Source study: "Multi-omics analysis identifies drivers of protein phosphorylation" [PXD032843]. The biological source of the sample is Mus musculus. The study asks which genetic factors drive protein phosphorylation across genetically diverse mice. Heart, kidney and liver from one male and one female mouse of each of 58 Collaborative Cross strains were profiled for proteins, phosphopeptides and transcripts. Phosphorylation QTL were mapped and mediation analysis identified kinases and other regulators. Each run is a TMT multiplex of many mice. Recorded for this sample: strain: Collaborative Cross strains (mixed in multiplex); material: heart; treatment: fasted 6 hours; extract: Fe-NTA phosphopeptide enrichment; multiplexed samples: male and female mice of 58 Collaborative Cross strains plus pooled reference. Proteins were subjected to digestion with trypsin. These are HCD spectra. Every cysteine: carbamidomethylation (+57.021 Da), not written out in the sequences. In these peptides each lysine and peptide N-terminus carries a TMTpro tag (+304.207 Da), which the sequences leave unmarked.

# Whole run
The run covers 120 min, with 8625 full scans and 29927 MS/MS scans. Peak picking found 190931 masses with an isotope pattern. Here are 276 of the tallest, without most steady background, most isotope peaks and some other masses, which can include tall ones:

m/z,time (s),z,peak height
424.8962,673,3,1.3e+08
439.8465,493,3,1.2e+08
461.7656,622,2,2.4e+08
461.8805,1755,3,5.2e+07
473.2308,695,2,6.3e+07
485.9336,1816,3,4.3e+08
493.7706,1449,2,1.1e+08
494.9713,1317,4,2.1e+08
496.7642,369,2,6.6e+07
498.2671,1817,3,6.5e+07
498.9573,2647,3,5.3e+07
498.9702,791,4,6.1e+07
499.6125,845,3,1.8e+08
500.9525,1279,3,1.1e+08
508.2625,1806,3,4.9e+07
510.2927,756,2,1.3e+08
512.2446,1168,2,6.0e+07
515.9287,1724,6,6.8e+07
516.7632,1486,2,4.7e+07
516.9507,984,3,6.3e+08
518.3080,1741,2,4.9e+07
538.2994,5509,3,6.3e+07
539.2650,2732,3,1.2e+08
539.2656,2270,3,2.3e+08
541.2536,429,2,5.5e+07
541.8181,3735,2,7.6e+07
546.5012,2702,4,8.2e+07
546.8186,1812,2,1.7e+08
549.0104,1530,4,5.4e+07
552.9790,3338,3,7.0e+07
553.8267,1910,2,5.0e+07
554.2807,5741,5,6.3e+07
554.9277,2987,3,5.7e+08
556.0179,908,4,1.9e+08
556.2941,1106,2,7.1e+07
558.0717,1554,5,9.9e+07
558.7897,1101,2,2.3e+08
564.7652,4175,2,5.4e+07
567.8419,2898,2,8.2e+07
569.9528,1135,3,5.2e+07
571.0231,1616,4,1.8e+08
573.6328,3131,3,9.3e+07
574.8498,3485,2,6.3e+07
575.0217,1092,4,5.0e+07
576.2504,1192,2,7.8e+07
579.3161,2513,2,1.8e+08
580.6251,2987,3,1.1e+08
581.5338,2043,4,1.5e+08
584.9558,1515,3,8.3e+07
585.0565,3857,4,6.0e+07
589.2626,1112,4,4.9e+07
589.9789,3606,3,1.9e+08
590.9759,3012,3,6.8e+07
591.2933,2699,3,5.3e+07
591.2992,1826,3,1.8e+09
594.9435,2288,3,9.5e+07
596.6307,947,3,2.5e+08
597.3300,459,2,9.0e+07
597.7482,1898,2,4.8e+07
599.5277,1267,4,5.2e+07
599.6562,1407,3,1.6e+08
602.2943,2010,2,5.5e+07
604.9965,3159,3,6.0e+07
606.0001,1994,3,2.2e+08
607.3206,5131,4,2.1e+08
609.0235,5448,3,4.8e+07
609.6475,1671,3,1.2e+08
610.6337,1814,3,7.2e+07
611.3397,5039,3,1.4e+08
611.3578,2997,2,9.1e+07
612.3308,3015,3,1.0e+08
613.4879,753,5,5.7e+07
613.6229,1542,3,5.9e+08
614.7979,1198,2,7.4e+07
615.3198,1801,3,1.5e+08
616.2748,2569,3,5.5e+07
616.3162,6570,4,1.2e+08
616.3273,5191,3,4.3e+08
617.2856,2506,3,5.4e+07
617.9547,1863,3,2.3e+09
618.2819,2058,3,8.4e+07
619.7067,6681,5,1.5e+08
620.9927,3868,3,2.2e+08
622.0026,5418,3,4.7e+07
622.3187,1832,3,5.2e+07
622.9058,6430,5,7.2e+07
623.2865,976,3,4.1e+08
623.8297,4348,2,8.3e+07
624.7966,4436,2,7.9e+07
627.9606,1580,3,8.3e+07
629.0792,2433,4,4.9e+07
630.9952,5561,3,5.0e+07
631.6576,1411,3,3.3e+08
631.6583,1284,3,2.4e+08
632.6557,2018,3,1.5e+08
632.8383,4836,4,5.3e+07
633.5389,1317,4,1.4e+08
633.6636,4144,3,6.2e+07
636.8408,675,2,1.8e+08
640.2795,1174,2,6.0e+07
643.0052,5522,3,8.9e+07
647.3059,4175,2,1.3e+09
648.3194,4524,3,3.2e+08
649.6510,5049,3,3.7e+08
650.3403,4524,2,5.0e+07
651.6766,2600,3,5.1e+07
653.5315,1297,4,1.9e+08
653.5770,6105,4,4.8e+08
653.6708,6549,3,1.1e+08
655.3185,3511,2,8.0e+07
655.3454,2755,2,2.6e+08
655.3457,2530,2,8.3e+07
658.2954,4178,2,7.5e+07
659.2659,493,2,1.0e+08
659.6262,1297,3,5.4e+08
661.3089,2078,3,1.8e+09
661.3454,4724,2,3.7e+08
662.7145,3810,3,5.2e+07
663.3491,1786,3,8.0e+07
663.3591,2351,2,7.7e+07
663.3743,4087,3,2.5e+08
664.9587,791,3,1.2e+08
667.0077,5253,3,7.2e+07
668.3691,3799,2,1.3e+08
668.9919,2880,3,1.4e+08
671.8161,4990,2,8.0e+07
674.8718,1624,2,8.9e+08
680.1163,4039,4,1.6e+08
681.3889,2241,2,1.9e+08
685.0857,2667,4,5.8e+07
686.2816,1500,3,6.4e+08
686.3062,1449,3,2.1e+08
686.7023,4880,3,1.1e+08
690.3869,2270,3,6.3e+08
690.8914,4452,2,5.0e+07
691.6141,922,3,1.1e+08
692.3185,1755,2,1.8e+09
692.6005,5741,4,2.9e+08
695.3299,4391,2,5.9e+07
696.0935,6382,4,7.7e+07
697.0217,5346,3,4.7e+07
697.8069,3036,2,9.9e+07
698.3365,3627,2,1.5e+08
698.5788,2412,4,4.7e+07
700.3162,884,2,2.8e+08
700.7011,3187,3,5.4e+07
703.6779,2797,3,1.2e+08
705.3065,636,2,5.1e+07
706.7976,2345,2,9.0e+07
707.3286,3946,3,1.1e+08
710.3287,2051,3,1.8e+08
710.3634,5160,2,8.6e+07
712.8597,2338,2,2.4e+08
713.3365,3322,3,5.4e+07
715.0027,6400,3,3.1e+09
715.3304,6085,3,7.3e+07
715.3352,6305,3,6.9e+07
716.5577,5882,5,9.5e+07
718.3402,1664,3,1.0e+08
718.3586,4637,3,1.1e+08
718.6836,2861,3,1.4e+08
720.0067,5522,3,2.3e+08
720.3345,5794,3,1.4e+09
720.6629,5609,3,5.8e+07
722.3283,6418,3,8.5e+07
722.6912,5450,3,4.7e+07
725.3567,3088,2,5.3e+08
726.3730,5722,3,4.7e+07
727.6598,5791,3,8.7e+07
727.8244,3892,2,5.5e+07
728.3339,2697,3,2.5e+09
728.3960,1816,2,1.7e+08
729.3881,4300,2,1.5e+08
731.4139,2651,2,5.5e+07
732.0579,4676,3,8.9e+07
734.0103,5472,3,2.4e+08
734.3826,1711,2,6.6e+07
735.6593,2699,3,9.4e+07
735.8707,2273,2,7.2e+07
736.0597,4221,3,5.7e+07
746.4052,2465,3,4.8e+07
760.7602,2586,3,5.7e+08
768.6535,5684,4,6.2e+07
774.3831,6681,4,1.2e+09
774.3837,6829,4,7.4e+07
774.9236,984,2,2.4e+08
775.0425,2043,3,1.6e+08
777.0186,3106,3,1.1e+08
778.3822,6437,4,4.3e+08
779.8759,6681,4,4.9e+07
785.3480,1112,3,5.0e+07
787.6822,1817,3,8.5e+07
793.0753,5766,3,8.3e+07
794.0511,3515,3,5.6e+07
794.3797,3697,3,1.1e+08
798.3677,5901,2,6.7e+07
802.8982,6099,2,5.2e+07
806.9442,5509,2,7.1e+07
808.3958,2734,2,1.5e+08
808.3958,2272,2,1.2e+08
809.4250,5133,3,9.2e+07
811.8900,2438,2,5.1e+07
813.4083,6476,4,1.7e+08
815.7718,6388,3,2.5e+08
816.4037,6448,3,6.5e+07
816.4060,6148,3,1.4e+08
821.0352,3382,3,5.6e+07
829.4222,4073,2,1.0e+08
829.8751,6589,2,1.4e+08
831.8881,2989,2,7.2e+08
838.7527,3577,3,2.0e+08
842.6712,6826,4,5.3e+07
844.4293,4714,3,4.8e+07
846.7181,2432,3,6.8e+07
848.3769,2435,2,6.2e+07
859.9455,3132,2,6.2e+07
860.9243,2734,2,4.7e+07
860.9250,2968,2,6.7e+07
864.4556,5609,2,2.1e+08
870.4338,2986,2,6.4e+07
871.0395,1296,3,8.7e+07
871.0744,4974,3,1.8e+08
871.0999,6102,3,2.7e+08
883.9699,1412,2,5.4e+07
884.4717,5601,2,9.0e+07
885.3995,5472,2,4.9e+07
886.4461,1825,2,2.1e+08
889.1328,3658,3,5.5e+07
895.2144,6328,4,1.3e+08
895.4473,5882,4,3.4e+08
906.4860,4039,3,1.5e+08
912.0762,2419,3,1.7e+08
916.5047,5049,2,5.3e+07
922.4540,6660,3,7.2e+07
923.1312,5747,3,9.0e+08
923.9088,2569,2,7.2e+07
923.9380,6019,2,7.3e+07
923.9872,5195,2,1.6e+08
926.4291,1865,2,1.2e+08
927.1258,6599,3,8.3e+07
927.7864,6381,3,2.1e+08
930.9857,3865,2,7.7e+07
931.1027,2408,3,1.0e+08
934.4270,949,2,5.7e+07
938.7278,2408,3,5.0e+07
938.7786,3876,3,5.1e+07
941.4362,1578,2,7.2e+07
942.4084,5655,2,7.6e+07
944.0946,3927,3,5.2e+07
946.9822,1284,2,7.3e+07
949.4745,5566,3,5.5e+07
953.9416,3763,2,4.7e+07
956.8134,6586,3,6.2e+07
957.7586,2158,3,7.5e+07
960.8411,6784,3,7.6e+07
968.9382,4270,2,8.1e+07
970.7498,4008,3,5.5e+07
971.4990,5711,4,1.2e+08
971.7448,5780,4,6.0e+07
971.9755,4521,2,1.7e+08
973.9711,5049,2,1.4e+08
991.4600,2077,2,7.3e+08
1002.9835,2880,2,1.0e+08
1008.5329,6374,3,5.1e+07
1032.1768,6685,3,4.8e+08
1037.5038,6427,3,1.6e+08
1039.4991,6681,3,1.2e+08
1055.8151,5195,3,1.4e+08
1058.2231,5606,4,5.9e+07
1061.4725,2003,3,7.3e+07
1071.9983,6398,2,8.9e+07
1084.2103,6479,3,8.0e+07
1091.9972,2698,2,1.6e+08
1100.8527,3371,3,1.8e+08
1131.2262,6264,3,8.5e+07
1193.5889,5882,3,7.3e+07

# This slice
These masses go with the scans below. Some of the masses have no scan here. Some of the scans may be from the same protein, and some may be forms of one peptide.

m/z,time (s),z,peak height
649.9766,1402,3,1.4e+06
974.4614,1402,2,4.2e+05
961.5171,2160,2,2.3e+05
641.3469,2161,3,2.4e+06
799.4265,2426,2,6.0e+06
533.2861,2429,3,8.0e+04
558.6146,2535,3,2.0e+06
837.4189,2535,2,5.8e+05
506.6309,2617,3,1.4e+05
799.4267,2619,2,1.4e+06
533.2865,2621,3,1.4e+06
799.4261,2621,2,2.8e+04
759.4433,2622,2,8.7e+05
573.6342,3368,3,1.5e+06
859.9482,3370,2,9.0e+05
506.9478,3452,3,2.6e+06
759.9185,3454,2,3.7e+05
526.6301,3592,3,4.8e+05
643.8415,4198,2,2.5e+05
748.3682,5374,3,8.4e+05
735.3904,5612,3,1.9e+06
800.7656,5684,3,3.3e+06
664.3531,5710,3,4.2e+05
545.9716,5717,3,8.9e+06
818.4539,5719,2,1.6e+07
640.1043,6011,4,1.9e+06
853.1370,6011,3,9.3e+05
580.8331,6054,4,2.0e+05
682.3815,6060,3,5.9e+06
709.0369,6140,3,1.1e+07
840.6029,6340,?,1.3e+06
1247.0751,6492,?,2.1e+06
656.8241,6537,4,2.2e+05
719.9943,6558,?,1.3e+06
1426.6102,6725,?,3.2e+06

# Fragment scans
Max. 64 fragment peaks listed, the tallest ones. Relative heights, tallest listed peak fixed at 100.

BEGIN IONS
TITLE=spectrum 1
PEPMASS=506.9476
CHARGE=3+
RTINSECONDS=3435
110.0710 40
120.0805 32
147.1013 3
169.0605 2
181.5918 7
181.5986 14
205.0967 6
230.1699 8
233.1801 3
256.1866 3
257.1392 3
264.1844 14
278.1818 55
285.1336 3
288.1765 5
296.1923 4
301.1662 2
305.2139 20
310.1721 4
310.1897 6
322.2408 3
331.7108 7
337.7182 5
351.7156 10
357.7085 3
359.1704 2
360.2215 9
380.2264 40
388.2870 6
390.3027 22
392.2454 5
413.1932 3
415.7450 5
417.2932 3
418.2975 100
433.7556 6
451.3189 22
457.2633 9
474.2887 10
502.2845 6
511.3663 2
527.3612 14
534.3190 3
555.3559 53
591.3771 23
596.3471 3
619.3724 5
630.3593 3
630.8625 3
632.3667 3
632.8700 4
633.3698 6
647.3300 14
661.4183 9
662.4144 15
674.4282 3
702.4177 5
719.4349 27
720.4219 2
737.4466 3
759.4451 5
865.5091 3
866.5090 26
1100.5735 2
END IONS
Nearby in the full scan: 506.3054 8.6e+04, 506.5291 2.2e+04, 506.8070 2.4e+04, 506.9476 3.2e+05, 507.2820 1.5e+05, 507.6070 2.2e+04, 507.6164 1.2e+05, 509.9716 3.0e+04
Fragment assignments:
ion	m/z
Imm-H	110.07
Imm-F	120.08
internal FG	205.10
internal HF-CO	257.14
b2++	278.18
internal HF	285.13
y3-H3PO4++	296.19
whole tag	305.21
y4-H3PO4++	331.71
b3++	351.72
y5-H3PO4++	360.22
b4++	380.23
a1	390.30
internal HFGA	413.19
b5++	415.75
b1	418.30
y6-H3PO4++	433.76
y1	451.32
b6-H3PO4++	457.26
precursor-H3PO4+++	474.29
y7-H3PO4++	502.28
a2	527.36
b2	555.36
y3-H3PO4	591.38
y4-H3PO4	662.41
a3	674.43
b3	702.42
y5-H3PO4	719.43
b4	759.45
y6-H3PO4	866.51
Peptide: IHFGAT[+79.9663]GK, probability 99%
Protein: Myosin-6 (Myh6, Q02566) (or a close relative)

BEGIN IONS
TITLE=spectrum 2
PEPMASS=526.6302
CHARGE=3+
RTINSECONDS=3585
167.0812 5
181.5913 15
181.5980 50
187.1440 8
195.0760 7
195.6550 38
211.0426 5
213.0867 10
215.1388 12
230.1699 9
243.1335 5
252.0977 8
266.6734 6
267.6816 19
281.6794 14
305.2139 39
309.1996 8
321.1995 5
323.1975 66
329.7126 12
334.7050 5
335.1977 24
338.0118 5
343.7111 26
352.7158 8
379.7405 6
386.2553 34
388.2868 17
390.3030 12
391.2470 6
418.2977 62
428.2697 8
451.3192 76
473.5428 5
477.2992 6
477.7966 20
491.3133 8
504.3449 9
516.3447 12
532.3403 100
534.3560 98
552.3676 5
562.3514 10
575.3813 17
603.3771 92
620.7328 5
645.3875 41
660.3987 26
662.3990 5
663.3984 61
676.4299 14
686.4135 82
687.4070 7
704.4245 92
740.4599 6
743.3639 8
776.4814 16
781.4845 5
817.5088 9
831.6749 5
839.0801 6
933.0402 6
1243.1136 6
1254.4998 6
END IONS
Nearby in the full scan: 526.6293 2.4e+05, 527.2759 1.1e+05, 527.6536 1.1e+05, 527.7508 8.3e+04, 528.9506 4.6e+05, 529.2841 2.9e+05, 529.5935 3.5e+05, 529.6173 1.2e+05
Fragment assignments:
ion	m/z
internal TL-CO	187.14
internal TL	215.14
internal LE	243.13
y2-H3PO4++	267.68
whole tag	305.21
a1	390.30
b1	418.30
y1	451.32
a2	504.34
b2	532.34
y2-H3PO4	534.36
a3	575.38
b3	603.38
y3-H3PO4	663.40
a4	676.43
b4-H2O	686.41
b4	704.42
y3-H2O	743.36
y4-H3PO4	776.48
b5	817.51
Peptide: INATLET[+79.9663]K, probability 99%
Protein: Myosin-6 (Myh6, Q02566) (or a close relative)

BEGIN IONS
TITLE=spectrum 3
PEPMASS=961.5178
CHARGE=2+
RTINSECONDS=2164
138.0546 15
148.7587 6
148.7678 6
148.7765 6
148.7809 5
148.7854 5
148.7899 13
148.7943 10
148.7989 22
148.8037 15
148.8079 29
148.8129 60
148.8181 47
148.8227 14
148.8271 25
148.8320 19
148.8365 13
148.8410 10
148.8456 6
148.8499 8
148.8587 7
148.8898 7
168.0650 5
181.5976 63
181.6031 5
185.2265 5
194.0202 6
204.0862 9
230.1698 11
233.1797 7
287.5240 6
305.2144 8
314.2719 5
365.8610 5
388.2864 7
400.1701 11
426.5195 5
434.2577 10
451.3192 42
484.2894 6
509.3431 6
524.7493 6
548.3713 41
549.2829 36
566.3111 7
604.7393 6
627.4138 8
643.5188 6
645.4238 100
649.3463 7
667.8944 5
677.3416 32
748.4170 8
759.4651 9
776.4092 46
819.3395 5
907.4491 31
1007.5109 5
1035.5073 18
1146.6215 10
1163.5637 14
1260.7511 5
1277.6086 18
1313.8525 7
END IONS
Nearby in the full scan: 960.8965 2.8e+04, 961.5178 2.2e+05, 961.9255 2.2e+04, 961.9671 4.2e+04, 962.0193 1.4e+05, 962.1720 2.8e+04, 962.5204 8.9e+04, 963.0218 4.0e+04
Fragment assignments:
ion	m/z
whole tag	305.21
b1	434.26
y1	451.32
y2	548.37
b2	549.28
y3-H2O	627.41
y3	645.42
a3	649.35
b3	677.34
a4	748.42
y4	759.47
b4	776.41
b5	907.45
a6	1007.51
b6	1035.51
y7	1146.62
b7	1163.56
b8	1277.61
Peptide: EDQVMQQNPPK, probability 99%
Protein: Myosin-6 (Myh6, Q02566) (or a close relative)

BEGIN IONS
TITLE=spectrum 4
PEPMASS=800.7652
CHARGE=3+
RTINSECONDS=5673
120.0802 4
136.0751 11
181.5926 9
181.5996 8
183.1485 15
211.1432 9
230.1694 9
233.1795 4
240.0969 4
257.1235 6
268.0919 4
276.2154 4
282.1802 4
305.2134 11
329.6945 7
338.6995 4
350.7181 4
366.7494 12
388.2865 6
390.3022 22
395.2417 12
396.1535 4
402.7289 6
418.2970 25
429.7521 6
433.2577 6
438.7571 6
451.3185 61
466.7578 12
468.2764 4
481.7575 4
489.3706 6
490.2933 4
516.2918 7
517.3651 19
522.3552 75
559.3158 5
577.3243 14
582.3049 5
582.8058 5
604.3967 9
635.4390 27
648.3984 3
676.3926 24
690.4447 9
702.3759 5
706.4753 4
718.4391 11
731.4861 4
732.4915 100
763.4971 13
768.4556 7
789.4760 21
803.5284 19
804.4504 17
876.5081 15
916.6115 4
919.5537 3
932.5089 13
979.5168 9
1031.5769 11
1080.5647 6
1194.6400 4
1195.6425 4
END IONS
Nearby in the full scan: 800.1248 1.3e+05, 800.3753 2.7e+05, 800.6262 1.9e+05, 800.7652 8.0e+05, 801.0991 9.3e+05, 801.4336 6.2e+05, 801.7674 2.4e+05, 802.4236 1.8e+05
Fragment assignments:
ion	m/z
Imm-Y	136.08
whole tag	305.21
y1	451.32
b2	490.29
y2	522.36
b3-H2O	559.32
b3	577.32
y3	635.44
a4	648.40
b4	676.39
y4	706.48
y5	763.50
b5	804.45
b6	932.51
b7	1031.58
b8	1194.64
b8 isotope	1195.64
Peptide: GQSVQQVYYS[+79.9663]IGALAK, probability 75%; else GQSVQQVYY[+79.9663]SIGALAK, probability 20%
Protein: Myosin-6 (Myh6, Q02566)

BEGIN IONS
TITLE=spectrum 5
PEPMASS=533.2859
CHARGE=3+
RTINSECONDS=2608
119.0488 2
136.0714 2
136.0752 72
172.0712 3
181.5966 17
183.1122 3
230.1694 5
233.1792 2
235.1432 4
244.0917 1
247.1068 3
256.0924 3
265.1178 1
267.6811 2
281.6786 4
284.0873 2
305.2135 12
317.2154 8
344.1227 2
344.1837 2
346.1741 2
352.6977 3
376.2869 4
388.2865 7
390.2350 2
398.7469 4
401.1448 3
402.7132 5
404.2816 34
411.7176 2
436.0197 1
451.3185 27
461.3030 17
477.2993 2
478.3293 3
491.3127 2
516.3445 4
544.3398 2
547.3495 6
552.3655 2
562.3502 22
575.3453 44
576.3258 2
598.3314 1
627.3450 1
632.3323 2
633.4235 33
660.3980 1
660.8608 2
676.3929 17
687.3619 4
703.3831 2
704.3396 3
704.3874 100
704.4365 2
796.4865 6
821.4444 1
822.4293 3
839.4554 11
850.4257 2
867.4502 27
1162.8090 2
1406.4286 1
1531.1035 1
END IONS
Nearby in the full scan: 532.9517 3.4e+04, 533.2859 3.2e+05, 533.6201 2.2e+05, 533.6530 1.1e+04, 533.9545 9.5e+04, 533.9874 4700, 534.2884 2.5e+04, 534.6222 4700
Fragment assignments:
ion	m/z
Imm-Y	136.08
internal GN	172.07
internal NE	244.09
y2-H3PO4++	267.68
whole tag	305.21
y3-H3PO4++	317.22
a1	376.29
y4-H3PO4++	398.75
b1	404.28
y1	451.32
b2	461.30
a3	547.35
b3	575.35
y2	632.33
y3-H3PO4	633.42
a4	676.39
b4-NH3	687.36
b4	704.39
y4-H3PO4	796.49
a5	839.46
b5-NH3	850.43
b5	867.45
Peptide: VGNEYVT[+79.9663]K, probability 99%
Protein: Myosin-6 (Myh6, Q02566) (or a close relative)

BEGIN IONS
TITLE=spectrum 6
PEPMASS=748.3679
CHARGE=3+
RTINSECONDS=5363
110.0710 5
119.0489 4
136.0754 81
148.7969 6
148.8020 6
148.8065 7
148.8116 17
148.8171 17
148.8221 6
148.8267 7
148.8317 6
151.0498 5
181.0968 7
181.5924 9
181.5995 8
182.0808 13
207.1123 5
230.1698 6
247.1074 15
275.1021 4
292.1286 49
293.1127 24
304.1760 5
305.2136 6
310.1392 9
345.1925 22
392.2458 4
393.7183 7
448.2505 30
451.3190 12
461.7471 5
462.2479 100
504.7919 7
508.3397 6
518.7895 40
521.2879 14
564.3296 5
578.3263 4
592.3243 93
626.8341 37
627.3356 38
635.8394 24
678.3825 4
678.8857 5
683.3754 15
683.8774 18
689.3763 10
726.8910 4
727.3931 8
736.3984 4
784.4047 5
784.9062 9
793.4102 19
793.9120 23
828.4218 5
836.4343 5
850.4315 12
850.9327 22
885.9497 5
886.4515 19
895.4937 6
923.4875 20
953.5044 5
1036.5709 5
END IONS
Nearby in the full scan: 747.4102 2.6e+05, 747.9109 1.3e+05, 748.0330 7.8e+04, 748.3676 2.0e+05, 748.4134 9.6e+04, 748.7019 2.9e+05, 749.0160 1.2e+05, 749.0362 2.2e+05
Fragment assignments:
ion	m/z
Imm-H	110.07
Imm-Y	136.08
y1	182.08
y2-H2O	292.13
y2-NH3	293.11
whole tag	305.21
y2	310.14
b1	392.25
b6++	462.25
b7++	518.79
b2	521.29
a3	564.33
b3	592.32
b9-H2O++	626.83
b9-H2O++ isotope	627.34
b9++	635.84
b10-H2O++	683.38
b10-H2O++ isotope	683.88
b4	689.38
b11-H2O++	726.89
b12-H2O++	784.40
b12-H2O++ isotope	784.91
b12++	793.41
b12++ isotope	793.91
b13++	850.43
b13++ isotope	850.93
b14++	885.95
a6	895.49
b6	923.49
b7	1036.57
Peptide: SEAPPHIFSISDNAYQY, probability 99%
Protein: Myosin-6 (Myh6, Q02566) (or a close relative)

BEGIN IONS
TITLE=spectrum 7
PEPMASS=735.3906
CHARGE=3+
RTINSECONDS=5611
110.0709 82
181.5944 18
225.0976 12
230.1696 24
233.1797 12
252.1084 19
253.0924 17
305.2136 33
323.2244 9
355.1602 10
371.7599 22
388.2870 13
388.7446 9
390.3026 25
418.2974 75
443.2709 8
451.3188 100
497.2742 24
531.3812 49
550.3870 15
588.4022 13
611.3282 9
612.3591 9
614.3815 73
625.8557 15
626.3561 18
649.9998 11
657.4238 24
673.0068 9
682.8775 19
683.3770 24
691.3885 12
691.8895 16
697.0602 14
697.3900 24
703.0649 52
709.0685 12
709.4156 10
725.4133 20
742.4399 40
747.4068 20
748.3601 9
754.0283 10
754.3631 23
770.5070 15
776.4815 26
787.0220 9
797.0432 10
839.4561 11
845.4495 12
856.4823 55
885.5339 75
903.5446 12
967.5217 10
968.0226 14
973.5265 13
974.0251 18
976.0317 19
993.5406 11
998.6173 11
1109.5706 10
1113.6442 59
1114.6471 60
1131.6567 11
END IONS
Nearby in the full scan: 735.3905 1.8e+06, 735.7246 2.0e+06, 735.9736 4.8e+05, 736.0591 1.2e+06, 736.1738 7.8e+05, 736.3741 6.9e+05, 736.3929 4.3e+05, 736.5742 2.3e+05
Fragment assignments:
ion	m/z
Imm-H	110.07
internal DH-CO	225.10
internal HN	252.11
internal DH	253.09
whole tag	305.21
a1	390.30
b1	418.30
y1	451.32
y5++	497.27
b2	531.38
b3	588.40
y7++	611.33
y2	614.38
b9-H3PO4++	625.86
b9-H3PO4++ isotope	626.36
b4-H3PO4	657.42
b10-H3PO4++	682.88
b10-H3PO4++ isotope	683.38
y3-NH3	725.41
y3	742.44
b5-H3PO4	770.51
y4-NH3	839.46
y4	856.48
b6-H3PO4	885.53
y5	993.54
b7-H3PO4	998.62
b8-H3PO4	1113.64
b8-H3PO4 isotope	1114.65
Peptide: LLGS[+79.9663]LDIDHNQYK, probability 99%
Protein: Myosin-6 (Myh6, Q02566) (or a close relative)

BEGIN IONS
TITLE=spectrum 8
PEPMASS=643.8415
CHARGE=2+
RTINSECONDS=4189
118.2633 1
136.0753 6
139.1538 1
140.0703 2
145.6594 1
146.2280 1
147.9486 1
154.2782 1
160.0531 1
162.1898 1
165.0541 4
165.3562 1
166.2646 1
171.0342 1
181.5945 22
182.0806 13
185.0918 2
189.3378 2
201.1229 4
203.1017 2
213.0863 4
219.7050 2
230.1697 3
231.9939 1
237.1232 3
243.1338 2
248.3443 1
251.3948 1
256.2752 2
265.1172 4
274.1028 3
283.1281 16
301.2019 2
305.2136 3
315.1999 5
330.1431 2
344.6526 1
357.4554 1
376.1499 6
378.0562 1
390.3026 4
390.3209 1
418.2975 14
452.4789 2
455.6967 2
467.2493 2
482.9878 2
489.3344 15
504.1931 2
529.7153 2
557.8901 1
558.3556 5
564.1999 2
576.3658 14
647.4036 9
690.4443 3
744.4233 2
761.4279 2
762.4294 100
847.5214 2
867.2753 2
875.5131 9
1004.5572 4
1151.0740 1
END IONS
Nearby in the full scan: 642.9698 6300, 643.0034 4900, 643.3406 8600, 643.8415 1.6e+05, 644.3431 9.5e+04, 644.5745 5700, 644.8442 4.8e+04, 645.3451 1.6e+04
Fragment assignments:
ion	m/z
Imm-Y	136.08
y1	182.08
internal IE	243.13
y2-H2O	265.12
internal SAD	274.10
y2	283.13
whole tag	305.21
a1	390.30
b1	418.30
b2	489.33
b3-H2O	558.36
b3	576.37
b4	647.40
b5-H2O	744.42
b5	762.43
a6	847.52
b6	875.51
b7	1004.56
Peptide: LASADIETY, probability 99%
Protein: Myosin-6 (Myh6, Q02566) (or a close relative)

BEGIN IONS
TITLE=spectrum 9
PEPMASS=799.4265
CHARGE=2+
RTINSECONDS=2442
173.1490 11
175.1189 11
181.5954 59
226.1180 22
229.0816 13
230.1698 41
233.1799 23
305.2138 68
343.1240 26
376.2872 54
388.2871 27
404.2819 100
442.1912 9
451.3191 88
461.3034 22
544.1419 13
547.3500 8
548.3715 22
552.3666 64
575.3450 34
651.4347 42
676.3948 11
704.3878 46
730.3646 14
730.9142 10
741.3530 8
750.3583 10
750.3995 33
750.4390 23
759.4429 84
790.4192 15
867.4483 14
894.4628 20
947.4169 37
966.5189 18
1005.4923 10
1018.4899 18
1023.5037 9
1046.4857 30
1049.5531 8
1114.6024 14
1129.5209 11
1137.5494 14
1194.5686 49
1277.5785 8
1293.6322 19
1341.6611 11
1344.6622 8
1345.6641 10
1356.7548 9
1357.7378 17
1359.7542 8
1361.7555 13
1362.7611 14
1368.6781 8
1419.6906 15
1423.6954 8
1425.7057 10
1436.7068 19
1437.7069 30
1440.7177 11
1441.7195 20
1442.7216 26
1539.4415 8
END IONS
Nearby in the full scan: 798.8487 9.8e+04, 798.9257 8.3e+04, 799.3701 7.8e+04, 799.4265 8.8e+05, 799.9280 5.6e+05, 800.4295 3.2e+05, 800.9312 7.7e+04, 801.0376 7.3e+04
The same neutral mass as scan 5, in a different charge state, but 3 min earlier. A modification may sit on another residue here, which would move the fragments between the two sites. Shared peaks include scan 5's b1, b2, b3, b4 and y1.
Fragment assignments:
ion	m/z
whole tag	305.21
a1	376.29
b1	404.28
y1	451.32
b2	461.30
internal GNEY[+79.9663]	544.14
a3	547.35
y2	552.37
b3	575.35
y3	651.43
a4	676.39
b4	704.39
precursor-H3PO4++	750.44
precursor-H2O++	790.42
y4	894.46
b5	947.42
y5-H2O	1005.49
a6	1018.49
y5	1023.50
b6	1046.49
b7-H2O	1129.52
y6	1137.55
y7	1194.57
Peptide: VGNEY[+79.9663]VTK, probability 99%
Protein: Myosin-6 (Myh6, Q02566) (or a close relative)

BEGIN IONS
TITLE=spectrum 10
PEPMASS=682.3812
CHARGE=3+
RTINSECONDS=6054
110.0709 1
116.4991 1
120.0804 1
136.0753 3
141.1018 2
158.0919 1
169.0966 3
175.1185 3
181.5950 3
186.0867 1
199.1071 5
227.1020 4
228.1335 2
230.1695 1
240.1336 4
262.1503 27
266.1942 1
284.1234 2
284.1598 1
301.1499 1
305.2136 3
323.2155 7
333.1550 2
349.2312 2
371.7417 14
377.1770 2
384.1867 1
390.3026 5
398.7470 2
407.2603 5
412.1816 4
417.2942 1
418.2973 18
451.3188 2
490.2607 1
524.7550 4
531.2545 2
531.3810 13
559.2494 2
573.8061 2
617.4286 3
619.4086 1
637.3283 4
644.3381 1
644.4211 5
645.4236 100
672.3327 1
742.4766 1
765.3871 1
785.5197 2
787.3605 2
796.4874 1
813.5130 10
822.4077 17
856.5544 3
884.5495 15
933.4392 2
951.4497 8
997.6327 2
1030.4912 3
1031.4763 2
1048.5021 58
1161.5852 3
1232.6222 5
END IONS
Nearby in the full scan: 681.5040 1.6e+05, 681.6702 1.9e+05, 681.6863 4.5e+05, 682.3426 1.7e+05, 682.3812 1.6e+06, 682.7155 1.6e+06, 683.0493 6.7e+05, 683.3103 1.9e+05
Fragment assignments:
ion	m/z
Imm-F	120.08
internal PA-CO	141.10
y1-NH3	158.09
internal PA	169.10
y1	175.12
internal GQ	186.09
internal PE-CO	199.11
internal PE	227.10
internal LN	228.13
internal PAA	240.13
y2	262.15
internal PEG	284.12
whole tag	305.21
internal GQF	333.16
y3	377.18
a1	390.30
internal PEGQ	412.18
b1	418.30
y4	490.26
y9++	524.76
b2	531.38
internal PEGQF	559.25
a3	617.43
y5	637.33
b3	645.42
internal PEGQFI	672.33
b4	742.48
y6	765.39
a5	785.52
b5-NH3	796.49
b5	813.51
y7	822.41
a6	856.55
b6	884.55
y8-H2O	933.44
y8	951.45
b7	997.63
y9-H2O	1030.49
y9-NH3	1031.48
y9	1048.50
y10	1161.59
y11	1232.62
Peptide: ILNPAAIPEGQFIDSR, probability 99%
Protein: Myosin-6 (Myh6, Q02566) (or a close relative)

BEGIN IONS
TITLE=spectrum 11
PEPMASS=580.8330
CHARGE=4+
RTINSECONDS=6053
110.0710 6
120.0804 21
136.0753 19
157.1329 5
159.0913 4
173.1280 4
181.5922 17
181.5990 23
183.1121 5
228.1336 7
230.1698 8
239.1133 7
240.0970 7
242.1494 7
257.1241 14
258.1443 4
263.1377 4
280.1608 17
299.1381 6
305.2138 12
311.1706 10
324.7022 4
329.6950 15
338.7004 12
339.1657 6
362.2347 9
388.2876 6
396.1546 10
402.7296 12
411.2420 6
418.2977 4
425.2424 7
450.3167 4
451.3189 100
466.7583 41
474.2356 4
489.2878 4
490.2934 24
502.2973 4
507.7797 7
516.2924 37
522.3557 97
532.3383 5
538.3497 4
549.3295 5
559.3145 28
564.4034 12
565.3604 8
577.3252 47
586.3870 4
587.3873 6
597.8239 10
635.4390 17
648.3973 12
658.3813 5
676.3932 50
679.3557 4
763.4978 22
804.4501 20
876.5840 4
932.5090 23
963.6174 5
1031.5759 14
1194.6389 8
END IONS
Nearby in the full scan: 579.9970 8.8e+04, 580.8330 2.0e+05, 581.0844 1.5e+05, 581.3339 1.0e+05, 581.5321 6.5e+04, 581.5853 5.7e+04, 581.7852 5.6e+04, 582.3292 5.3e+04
Fragment assignments:
ion	m/z
Imm-Y	136.08
internal VQ	228.13
internal IGA	242.15
internal QQ	257.12
internal SIG	258.14
internal VY	263.14
whole tag	305.21
b1	362.23
y1	451.32
b2	490.29
y2	522.36
a3	549.33
b3-H2O	559.31
b3	577.33
y3	635.44
a4	648.40
b4-H2O	658.38
b4	676.39
y5	763.50
b5	804.45
y6	876.58
b6	932.51
y7	963.62
b7	1031.58
b8	1194.64
Peptide: GQSVQQVYYSIGALAK, probability 99%
Protein: Myosin-6 (Myh6, Q02566)

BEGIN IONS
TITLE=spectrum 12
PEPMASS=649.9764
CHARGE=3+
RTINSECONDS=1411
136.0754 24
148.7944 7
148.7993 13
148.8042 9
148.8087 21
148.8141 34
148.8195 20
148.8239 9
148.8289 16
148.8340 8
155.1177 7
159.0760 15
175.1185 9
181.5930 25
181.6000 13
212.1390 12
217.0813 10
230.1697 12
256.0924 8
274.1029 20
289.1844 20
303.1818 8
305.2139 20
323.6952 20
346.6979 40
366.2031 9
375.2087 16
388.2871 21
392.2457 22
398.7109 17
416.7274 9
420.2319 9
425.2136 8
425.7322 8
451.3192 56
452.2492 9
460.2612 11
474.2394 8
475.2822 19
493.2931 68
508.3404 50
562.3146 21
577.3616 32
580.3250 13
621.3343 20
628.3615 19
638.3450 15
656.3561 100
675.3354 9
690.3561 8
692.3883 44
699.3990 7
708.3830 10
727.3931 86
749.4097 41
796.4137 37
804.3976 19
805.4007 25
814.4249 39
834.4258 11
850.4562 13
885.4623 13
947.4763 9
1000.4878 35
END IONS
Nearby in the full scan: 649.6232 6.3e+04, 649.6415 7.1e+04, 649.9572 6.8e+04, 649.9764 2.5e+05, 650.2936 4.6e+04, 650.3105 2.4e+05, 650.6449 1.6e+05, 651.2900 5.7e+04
Fragment assignments:
ion	m/z
Imm-Y	136.08
internal AS	159.08
internal DT	217.08
internal SAD-H2O	256.09
internal SAD	274.10
y3-H3PO4++	289.18
whole tag	305.21
y4-H3PO4++	346.70
y5-H3PO4++	375.21
b1	392.25
y6-H3PO4++	425.73
y1	451.32
b2-H2O	475.28
b2	493.29
y2	508.34
y3-H3PO4	577.36
a3	628.36
b3-H2O	638.35
b3	656.36
y3	675.34
y4-H3PO4	692.39
a4	699.40
b4	727.39
y5-H3PO4	749.41
b5-H2O	796.41
b5	814.42
y6-H3PO4	850.46
b6	885.46
b7	1000.49
Peptide: STYASADTGDS[+79.9663]GK, probability 99%
Protein: Myosin-6 (Myh6, Q02566)

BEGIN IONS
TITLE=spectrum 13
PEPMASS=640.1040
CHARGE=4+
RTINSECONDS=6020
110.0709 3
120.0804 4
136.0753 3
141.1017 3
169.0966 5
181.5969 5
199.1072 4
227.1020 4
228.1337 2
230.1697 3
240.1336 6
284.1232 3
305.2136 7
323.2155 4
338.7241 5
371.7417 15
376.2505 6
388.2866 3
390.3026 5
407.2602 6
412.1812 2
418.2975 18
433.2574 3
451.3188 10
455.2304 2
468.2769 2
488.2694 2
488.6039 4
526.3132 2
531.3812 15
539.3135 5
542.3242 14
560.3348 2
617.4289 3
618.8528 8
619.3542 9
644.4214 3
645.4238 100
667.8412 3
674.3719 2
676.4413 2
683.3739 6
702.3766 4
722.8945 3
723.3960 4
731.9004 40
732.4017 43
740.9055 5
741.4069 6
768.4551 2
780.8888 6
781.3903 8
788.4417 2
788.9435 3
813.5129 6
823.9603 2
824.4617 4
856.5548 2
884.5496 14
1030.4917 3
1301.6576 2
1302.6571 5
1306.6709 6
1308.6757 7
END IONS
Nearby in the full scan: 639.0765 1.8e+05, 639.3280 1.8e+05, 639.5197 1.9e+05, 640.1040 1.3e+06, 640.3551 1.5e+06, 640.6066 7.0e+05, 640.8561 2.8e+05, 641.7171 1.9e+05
Relative to scan 10, the neutral mass is about 512.27 Da heavier. Recurring here: scan 10's b1, b2, b3, b5 and b6. Shifted by that mass, divided by the ion's charge: scan 10's y9++ to 780.89 (y10++ here).
Fragment assignments:
ion	m/z
Imm-F	120.08
internal PA-CO	141.10
internal PA	169.10
internal PE-CO	199.11
internal PE	227.10
internal LN	228.13
internal PAA	240.13
internal PEG	284.12
whole tag	305.21
y3-H3PO4++	338.72
a1	390.30
internal PEGQ	412.18
b1	418.30
y1	451.32
y6-H3PO4++	526.31
b2	531.38
a3	617.43
y8-H3PO4++	618.85
y8-H3PO4++ isotope	619.35
b3	645.42
y8++	667.84
y3-H3PO4	676.44
y9-H3PO4++	683.37
y10-H3PO4++	731.90
y10-H3PO4++ isotope	732.40
y10++	780.89
y10++ isotope	781.39
y11-H3PO4++	788.44
y11-H3PO4++ isotope	788.94
b5	813.51
y12-H3PO4++	823.96
y12-H3PO4++ isotope	824.46
a6	856.55
b6	884.55
Peptide: ILNPAAIPEGQFIDS[+79.9663]RK, probability 99%
Protein: Myosin-6 (Myh6, Q02566) (or a close relative)

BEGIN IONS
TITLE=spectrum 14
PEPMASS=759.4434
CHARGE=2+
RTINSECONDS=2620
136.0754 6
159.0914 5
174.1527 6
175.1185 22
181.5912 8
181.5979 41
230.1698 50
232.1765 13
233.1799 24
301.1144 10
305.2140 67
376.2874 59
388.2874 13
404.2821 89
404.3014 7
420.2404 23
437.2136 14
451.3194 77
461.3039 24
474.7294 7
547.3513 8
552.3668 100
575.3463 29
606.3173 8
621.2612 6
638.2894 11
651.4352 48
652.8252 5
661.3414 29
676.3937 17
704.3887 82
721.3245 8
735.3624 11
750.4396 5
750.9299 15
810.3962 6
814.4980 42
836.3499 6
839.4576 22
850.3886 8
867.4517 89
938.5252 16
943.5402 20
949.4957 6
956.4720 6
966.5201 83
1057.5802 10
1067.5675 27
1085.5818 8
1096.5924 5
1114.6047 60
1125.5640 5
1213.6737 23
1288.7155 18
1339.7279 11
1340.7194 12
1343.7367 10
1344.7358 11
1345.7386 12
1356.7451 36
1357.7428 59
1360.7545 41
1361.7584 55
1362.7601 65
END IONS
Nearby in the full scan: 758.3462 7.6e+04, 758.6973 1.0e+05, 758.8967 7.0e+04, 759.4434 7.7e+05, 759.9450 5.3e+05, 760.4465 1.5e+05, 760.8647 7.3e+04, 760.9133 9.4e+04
Compared with scan 5, the neutral mass is about 79.96 Da lighter. Shared peaks include scan 5's b1, b2, b3, b4, b5 and y1. Shifted by that mass: that scan's y2 to 552.37.
Fragment assignments:
ion	m/z
Imm-Y	136.08
internal GNE	301.11
whole tag	305.21
a1	376.29
b1	404.28
y1	451.32
b2	461.30
a3	547.35
y2	552.37
b3	575.35
y3	651.44
a4	676.39
b4	704.39
precursor-H2O++	750.44
precursor-NH3++	750.93
y4	814.50
a5	839.46
b5	867.45
a6	938.53
y5	943.54
b6-NH3	949.50
b6	966.52
y6	1057.58
b7	1067.57
y7-H2O	1096.59
y7	1114.60
Peptide: VGNEYVTK, probability 99%
Protein: Myosin-6 (Myh6, Q02566) (or a close relative)

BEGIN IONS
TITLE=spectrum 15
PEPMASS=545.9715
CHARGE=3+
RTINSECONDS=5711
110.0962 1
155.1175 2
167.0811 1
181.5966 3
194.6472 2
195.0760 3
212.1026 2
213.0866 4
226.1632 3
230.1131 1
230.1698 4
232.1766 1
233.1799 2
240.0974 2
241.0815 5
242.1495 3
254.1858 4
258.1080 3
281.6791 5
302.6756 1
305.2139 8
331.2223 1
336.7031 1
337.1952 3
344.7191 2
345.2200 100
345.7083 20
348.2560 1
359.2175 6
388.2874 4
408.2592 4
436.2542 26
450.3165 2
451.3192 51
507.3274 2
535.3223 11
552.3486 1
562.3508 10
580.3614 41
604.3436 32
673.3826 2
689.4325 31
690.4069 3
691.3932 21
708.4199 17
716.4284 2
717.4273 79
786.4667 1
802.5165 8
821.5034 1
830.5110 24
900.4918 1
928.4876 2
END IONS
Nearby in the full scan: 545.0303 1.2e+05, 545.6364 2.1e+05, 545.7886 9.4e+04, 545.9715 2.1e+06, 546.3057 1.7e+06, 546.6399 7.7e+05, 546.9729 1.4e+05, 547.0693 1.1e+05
Fragment assignments:
ion	m/z
y1++	226.16
internal QE-CO	230.11
internal QE-H2O	240.10
internal LQ	242.15
internal QE	258.11
y2-H2O++	281.68
whole tag	305.21
y3-H2O++	345.71
a1	408.26
b1	436.25
y1	451.32
a2	507.33
b2	535.32
y2-H2O	562.35
y2	580.36
b3-H3PO4	604.34
y3-H2O	690.41
y3-NH3	691.39
y3	708.42
b4-H3PO4	717.43
y4	821.50
b5-H3PO4	830.51
a5	900.49
b5	928.49
Peptide: MVS[+79.9663]LLQEK, probability 99%
Protein: Myosin-6 (Myh6, Q02566) (or a close relative)

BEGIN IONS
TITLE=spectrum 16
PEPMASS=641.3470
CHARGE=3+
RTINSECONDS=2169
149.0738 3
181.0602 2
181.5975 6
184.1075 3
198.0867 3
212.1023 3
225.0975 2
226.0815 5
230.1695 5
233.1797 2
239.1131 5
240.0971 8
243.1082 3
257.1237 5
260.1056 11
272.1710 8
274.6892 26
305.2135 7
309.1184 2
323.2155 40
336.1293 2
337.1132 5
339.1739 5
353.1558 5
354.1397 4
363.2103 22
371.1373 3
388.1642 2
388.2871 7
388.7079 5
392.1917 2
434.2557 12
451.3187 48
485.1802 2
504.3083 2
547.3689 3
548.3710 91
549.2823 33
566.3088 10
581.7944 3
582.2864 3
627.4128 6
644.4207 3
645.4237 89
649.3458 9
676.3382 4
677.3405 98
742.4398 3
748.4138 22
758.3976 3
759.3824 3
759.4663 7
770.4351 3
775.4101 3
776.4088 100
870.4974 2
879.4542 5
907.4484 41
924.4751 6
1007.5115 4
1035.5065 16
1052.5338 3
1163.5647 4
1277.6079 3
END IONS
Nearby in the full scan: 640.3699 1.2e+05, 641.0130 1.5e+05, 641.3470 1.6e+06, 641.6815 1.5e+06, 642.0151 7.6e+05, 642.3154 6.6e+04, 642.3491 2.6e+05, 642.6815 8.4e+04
The same neutral mass as scan 3, in a different charge state and at about the same time. Recurring here: that scan's b5, b6, b7, b8, y1, y2, y3 and y4.
Fragment assignments:
ion	m/z
internal NP-CO	184.11
internal NP	212.10
internal QN	243.11
internal QQ	257.12
internal MQ	260.11
y2++	274.69
whole tag	305.21
y3++	323.22
internal MQQ	388.16
b1	434.26
y1	451.32
y2	548.37
b2	549.28
y3-H2O	627.41
y3	645.42
a3	649.35
b3	677.34
y4-NH3	742.44
a4	748.41
b4-H2O	758.40
b4-NH3	759.38
y4	759.47
b4	776.41
y5-NH3	870.50
a5	879.45
b5	907.45
a6	1007.51
b6	1035.51
b7	1163.56
b8	1277.61
Peptide: EDQVMQQNPPK, probability 99%
Protein: Myosin-6 (Myh6, Q02566) (or a close relative)

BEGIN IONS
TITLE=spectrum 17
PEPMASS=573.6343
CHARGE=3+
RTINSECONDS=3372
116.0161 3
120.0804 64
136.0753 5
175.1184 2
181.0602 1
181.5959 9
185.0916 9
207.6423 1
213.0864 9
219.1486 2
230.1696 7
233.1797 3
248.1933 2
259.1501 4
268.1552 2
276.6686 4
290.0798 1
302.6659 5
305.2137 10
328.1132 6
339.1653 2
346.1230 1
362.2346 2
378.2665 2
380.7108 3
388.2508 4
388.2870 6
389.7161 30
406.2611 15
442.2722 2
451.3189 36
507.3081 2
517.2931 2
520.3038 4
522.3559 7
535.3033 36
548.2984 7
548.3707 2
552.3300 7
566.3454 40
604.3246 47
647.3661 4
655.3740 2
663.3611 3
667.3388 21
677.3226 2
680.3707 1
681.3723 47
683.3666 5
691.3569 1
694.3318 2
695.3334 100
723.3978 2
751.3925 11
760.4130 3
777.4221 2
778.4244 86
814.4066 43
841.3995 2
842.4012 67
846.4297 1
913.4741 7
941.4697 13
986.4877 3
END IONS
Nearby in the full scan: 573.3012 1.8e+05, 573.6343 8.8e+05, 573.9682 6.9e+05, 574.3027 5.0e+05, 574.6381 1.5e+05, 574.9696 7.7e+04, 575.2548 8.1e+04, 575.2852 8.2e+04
Fragment assignments:
ion	m/z
Imm-F	120.08
internal PD-CO	185.09
internal PD	213.09
internal EC	290.08
whole tag	305.21
internal PDD	328.11
a1	378.27
y4-H2O++	380.71
y4++	389.72
b1	406.26
y1	451.32
a2	507.31
b2-H2O	517.29
b2	535.30
y2	566.35
y3-H2O	663.36
a3	667.34
b3-H2O	677.32
y3	681.37
b3	695.33
y4-H2O	760.41
y4	778.42
a4	814.41
b4	842.40
a5	913.47
b5	941.47
Peptide: TECFVPDDK, probability 99%
Protein: Myosin-6 (Myh6, Q02566)

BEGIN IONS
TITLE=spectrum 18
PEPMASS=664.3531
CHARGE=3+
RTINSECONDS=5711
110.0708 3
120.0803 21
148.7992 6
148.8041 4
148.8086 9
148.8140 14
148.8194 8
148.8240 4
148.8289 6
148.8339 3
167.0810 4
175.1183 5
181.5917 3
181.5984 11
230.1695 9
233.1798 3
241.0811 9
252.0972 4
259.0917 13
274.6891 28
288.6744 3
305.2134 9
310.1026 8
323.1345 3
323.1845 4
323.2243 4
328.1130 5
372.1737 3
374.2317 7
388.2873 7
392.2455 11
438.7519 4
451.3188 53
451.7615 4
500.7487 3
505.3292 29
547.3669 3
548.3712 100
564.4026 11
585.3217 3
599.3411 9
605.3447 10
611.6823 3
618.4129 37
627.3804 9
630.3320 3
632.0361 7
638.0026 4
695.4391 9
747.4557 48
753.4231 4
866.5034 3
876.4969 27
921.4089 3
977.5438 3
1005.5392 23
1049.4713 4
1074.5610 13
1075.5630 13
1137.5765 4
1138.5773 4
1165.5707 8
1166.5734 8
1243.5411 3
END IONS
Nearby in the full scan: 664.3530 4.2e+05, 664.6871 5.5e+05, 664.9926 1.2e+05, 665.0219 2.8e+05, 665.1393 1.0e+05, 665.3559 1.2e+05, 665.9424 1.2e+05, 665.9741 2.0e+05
Fragment assignments:
ion	m/z
Imm-F	120.08
internal EE-H2O	241.08
internal EE	259.09
y2++	274.69
whole tag	305.21
internal LEE	372.17
b1	392.25
y1	451.32
b2	505.33
y2	548.37
b3	618.41
y3	695.44
b4	747.46
b5	876.50
a6	977.54
b6	1005.54
a7	1137.58
a7 isotope	1138.58
b7	1165.57
b7 isotope	1166.57
Peptide: SILEEECMFPK, probability 99%
Protein: Myosin-6 (Myh6, Q02566) (or a close relative)

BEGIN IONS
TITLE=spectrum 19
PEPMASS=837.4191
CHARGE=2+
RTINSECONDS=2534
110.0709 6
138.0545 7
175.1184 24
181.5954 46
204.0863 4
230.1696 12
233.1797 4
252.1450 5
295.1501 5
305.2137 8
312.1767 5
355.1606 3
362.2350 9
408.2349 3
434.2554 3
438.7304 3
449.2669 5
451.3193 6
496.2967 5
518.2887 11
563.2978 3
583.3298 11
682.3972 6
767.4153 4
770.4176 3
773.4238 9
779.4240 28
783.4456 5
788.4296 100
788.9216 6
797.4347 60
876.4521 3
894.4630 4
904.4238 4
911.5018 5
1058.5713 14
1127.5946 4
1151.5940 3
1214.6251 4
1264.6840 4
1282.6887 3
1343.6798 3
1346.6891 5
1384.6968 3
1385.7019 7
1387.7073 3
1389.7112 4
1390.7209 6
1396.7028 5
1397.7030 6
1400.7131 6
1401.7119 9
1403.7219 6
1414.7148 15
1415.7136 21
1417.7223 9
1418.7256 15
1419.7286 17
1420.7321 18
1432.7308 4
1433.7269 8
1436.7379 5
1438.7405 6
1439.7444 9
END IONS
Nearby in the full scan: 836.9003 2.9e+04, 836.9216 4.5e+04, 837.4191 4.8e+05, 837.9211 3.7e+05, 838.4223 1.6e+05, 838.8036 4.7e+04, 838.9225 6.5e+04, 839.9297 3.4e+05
Fragment assignments:
ion	m/z
Imm-H	110.07
y1	175.12
y2-NH3	295.15
whole tag	305.21
y2	312.18
b1	362.24
y3-NH3	408.23
b2	449.27
y4	496.30
b3-H3PO4	518.29
y5	583.33
y6	682.40
y7	783.45
precursor-H3PO4++	788.43
b6-H3PO4	894.46
y8	911.50
y9	1058.57
y10-H3PO4	1127.59
b9-H3PO4	1151.59
y11-H3PO4	1214.63
b10-H3PO4	1264.68
Peptide: GSS[+79.9663]FQTVSALHR, probability 99%
Protein: Myosin-6 (Myh6, Q02566) (or a close relative)

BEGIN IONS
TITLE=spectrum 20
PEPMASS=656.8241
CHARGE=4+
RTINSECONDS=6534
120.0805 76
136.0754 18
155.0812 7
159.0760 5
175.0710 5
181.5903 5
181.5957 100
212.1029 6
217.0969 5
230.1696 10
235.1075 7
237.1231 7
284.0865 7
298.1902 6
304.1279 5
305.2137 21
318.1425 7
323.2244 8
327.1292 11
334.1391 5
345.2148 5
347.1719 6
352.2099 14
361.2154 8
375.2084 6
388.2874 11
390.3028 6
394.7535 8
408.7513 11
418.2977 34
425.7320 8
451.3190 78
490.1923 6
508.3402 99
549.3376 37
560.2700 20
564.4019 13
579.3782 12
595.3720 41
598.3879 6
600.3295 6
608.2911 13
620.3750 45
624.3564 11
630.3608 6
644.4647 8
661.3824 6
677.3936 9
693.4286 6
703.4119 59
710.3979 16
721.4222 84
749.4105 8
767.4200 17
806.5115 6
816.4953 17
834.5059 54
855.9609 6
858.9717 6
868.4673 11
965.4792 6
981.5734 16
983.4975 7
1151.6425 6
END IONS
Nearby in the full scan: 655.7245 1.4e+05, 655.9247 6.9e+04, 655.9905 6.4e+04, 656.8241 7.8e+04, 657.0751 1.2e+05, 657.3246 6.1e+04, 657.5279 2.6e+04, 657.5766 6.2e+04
Fragment assignments:
ion	m/z
Imm-F	120.08
Imm-Y	136.08
internal AS	159.08
internal YA	235.11
y3++	298.19
whole tag	305.21
y5-H2O++	375.21
a1	390.30
b1	418.30
y6-H2O++	425.73
y1	451.32
y2	508.34
b2	549.34
y3	595.37
b3	620.38
a4	693.43
b4-H2O	703.41
y4	710.40
b4	721.42
y5-H2O	749.41
y5	767.42
a5	806.51
b5-H2O	816.50
b5	834.51
y6	868.47
y7-H2O	965.48
b6	981.57
y7	983.50
b8-H3PO4	1151.64
Peptide: LMATLFS[+79.9663]TYASADTGDSGK, probability 45%; else LMATLFSTYAS[+79.9663]ADTGDSGK, probability 30%; else LMATLFST[+79.9663]YASADTGDSGK, probability 20%
Protein: Myosin-6 (Myh6, Q02566)

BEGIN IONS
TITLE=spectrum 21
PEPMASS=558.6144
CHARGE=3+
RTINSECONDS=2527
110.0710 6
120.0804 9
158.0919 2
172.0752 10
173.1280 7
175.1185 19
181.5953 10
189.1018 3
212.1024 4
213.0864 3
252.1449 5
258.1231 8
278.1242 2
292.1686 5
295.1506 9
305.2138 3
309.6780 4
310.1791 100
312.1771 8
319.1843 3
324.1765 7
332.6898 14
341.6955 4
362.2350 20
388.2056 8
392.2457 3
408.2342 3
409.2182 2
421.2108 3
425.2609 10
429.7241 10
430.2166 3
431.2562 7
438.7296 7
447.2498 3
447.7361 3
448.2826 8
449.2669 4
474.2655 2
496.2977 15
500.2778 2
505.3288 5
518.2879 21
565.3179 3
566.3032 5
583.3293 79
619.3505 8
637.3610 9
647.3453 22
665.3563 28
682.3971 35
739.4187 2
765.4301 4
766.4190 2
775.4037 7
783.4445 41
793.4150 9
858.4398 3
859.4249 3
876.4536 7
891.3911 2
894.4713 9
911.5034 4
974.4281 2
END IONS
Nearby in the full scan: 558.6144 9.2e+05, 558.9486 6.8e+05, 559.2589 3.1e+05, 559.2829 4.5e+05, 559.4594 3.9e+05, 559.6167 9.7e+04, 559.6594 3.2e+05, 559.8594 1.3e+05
Same neutral mass as scan 19, in a different charge state and at about the same time. Recurring here: scan 19's b2, y1, y2, y4, y5, y6, y7 and y8.
Fragment assignments:
ion	m/z
Imm-H	110.07
Imm-F	120.08
y1-NH3	158.09
y1	175.12
y5++	292.17
y2-NH3	295.15
whole tag	305.21
y2	312.18
b1	362.24
y3-NH3	408.23
internal SALH	409.22
y3	425.26
b2-H2O	431.26
y8-H2O++	447.25
b2	449.27
y4	496.30
b3-H3PO4	518.29
y5-H2O	565.32
y5-NH3	566.30
y5	583.33
b4-H3PO4	665.36
y6	682.40
y7-H2O	765.43
y7-NH3	766.42
y7	783.44
b5-H3PO4	793.42
b5	891.39
y8	911.50
b6-H2O	974.43
Peptide: GSS[+79.9663]FQTVSALHR, probability 95%; else GS[+79.9663]SFQTVSALHR, probability 5%
Protein: Myosin-6 (Myh6, Q02566) (or a close relative)

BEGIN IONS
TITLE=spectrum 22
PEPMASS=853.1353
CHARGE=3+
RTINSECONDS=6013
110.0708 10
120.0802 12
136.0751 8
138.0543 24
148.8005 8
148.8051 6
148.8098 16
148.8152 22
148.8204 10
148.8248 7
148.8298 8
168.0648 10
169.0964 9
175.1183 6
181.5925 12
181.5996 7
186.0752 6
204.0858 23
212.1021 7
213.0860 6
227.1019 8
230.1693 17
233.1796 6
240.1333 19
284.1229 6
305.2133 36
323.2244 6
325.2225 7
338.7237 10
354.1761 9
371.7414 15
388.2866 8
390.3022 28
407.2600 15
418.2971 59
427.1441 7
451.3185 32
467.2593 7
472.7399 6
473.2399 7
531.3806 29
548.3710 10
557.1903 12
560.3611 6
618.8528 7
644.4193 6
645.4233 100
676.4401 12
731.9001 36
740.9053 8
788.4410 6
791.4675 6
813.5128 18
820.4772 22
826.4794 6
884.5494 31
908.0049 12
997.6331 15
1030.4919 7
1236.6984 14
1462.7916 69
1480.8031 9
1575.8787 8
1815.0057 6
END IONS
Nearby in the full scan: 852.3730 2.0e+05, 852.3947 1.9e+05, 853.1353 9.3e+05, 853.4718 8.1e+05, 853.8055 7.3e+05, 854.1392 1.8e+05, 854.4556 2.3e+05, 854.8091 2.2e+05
Same neutral mass as scan 13, in a different charge state and at about the same time. Recurring here: that scan's b1, b2, b3, b5, b6 and y1.
Fragment assignments:
ion	m/z
Imm-F	120.08
internal PA	169.10
internal NP	212.10
internal PE	227.10
internal PAA	240.13
internal PEG	284.12
whole tag	305.21
y3-H3PO4++	338.72
internal NPAA	354.18
a1	390.30
b1	418.30
y1	451.32
b2	531.38
y8-H3PO4++	618.85
b3	645.42
y3-H3PO4	676.44
y10-H3PO4++	731.90
y11-H3PO4++	788.44
y4-H3PO4	791.47
b5	813.51
precursor-H3PO4+++	820.48
b6	884.55
y14-H3PO4++	908.00
b7	997.63
y8-H3PO4	1236.70
y10-H3PO4	1462.79
y11-H3PO4	1575.88
y14-H3PO4	1815.01
Peptide: ILNPAAIPEGQFIDS[+79.9663]RK, probability 99%
Protein: Myosin-6 (Myh6, Q02566) (or a close relative)

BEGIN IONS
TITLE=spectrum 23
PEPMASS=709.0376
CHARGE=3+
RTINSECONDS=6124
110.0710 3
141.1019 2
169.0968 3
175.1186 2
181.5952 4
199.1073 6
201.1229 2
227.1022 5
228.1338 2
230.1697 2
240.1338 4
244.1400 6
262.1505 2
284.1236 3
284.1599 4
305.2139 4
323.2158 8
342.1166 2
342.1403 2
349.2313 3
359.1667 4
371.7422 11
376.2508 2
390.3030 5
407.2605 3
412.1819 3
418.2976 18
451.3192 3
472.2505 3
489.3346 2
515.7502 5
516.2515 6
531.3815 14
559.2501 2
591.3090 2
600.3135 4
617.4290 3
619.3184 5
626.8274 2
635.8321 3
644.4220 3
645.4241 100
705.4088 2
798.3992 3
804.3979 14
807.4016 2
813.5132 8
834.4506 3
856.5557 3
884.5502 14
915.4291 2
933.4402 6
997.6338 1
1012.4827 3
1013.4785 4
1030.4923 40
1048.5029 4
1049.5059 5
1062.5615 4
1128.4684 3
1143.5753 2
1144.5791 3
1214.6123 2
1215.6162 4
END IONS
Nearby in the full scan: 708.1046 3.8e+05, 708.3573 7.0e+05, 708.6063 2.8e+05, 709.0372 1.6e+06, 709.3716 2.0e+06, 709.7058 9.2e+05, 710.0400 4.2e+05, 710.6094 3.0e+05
Against scan 10, this peptide measures about 79.97 Da heavier. Recurring here: that scan's b1, b2, b3, b5, b6, b7 and y1. Moved by the same mass: that scan's y2 to 342.12, y9 to 1128.47.
Fragment assignments:
ion	m/z
internal PA-CO	141.10
internal PA	169.10
y1	175.12
internal PE-CO	199.11
internal PE	227.10
internal LN	228.13
internal PAA	240.13
y2-H3PO4	244.14
internal PEG	284.12
whole tag	305.21
y2	342.12
y3-H3PO4	359.17
a1	390.30
internal PEGQ	412.18
b1	418.30
y4-H3PO4	472.25
y9-H3PO4++	515.75
y9-H3PO4++ isotope	516.25
b2	531.38
internal PEGQF	559.25
a3	617.43
y5-H3PO4	619.32
b3	645.42
y7-H3PO4	804.40
b5	813.51
a6	856.56
b6	884.55
y8-H3PO4	933.44
b7	997.63
y9-H3PO4	1030.49
y9	1128.47
y10-H3PO4	1143.58
y11-H3PO4	1214.61
Peptide: ILNPAAIPEGQFIDS[+79.9663]R, probability 99%
Protein: Myosin-6 (Myh6, Q02566) (or a close relative)

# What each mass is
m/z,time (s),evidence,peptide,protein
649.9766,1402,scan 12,STYASADTGDS[+79.9663]GK,Myh6
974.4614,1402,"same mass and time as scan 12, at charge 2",STYASADTGDS[+79.9663]GK,Myh6
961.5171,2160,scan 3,EDQVMQQNPPK,Myh6 (or a close relative)
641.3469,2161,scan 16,EDQVMQQNPPK,Myh6 (or a close relative)
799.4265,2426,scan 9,VGNEY[+79.9663]VTK,Myh6 (or a close relative)
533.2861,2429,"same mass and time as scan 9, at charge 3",VGNEY[+79.9663]VTK,Myh6 (or a close relative)
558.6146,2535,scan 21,GSS[+79.9663]FQTVSALHR (site uncertain),Myh6 (or a close relative)
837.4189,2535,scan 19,GSS[+79.9663]FQTVSALHR,Myh6 (or a close relative)
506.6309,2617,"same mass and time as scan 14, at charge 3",VGNEYVTK,Myh6 (or a close relative)
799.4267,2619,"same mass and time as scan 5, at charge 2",VGNEYVT[+79.9663]K,Myh6 (or a close relative)
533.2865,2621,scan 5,VGNEYVT[+79.9663]K,Myh6 (or a close relative)
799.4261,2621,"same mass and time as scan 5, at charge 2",VGNEYVT[+79.9663]K,Myh6 (or a close relative)
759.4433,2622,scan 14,VGNEYVTK,Myh6 (or a close relative)
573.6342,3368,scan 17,TECFVPDDK,Myh6
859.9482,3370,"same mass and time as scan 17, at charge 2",TECFVPDDK,Myh6
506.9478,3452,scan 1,IHFGAT[+79.9663]GK,Myh6 (or a close relative)
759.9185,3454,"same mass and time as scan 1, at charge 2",IHFGAT[+79.9663]GK,Myh6 (or a close relative)
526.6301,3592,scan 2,INATLET[+79.9663]K,Myh6 (or a close relative)
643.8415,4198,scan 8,LASADIETY,Myh6 (or a close relative)
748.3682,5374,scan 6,SEAPPHIFSISDNAYQY,Myh6 (or a close relative)
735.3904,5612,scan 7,LLGS[+79.9663]LDIDHNQYK,Myh6 (or a close relative)
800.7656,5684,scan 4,GQSVQQVYYS[+79.9663]IGALAK (site uncertain),Myh6
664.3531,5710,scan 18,SILEEECMFPK,Myh6 (or a close relative)
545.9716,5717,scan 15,MVS[+79.9663]LLQEK,Myh6 (or a close relative)
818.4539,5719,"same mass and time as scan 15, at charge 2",MVS[+79.9663]LLQEK,Myh6 (or a close relative)
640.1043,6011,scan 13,ILNPAAIPEGQFIDS[+79.9663]RK,Myh6 (or a close relative)
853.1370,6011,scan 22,ILNPAAIPEGQFIDS[+79.9663]RK,Myh6 (or a close relative)
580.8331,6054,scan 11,GQSVQQVYYSIGALAK,Myh6
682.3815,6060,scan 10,ILNPAAIPEGQFIDSR,Myh6 (or a close relative)
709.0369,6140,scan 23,ILNPAAIPEGQFIDS[+79.9663]R,Myh6 (or a close relative)
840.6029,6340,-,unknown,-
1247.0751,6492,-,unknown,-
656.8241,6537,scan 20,LMATLFS[+79.9663]TYASADTGDSGK (site uncertain),Myh6
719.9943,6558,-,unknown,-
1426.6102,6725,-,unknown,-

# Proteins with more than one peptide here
- Scans 1, 2, 3, 4, 5, 6, 7, 8, 9, 10, 11, 12, 13, 14, 15, 16, 17, 18, 19, 20, 21, 22 and 23: 16 peptides of Myosin-6 (Myh6, Q02566). These scans cover residues 35-43, 73-83, 148-164, 251-267, 407-430, 444-451, 533-543, 617-635, 643-654, 726-742, 747-759 and 879-886 of its 1938 residues. 12 of the peptides could also come from a close relative.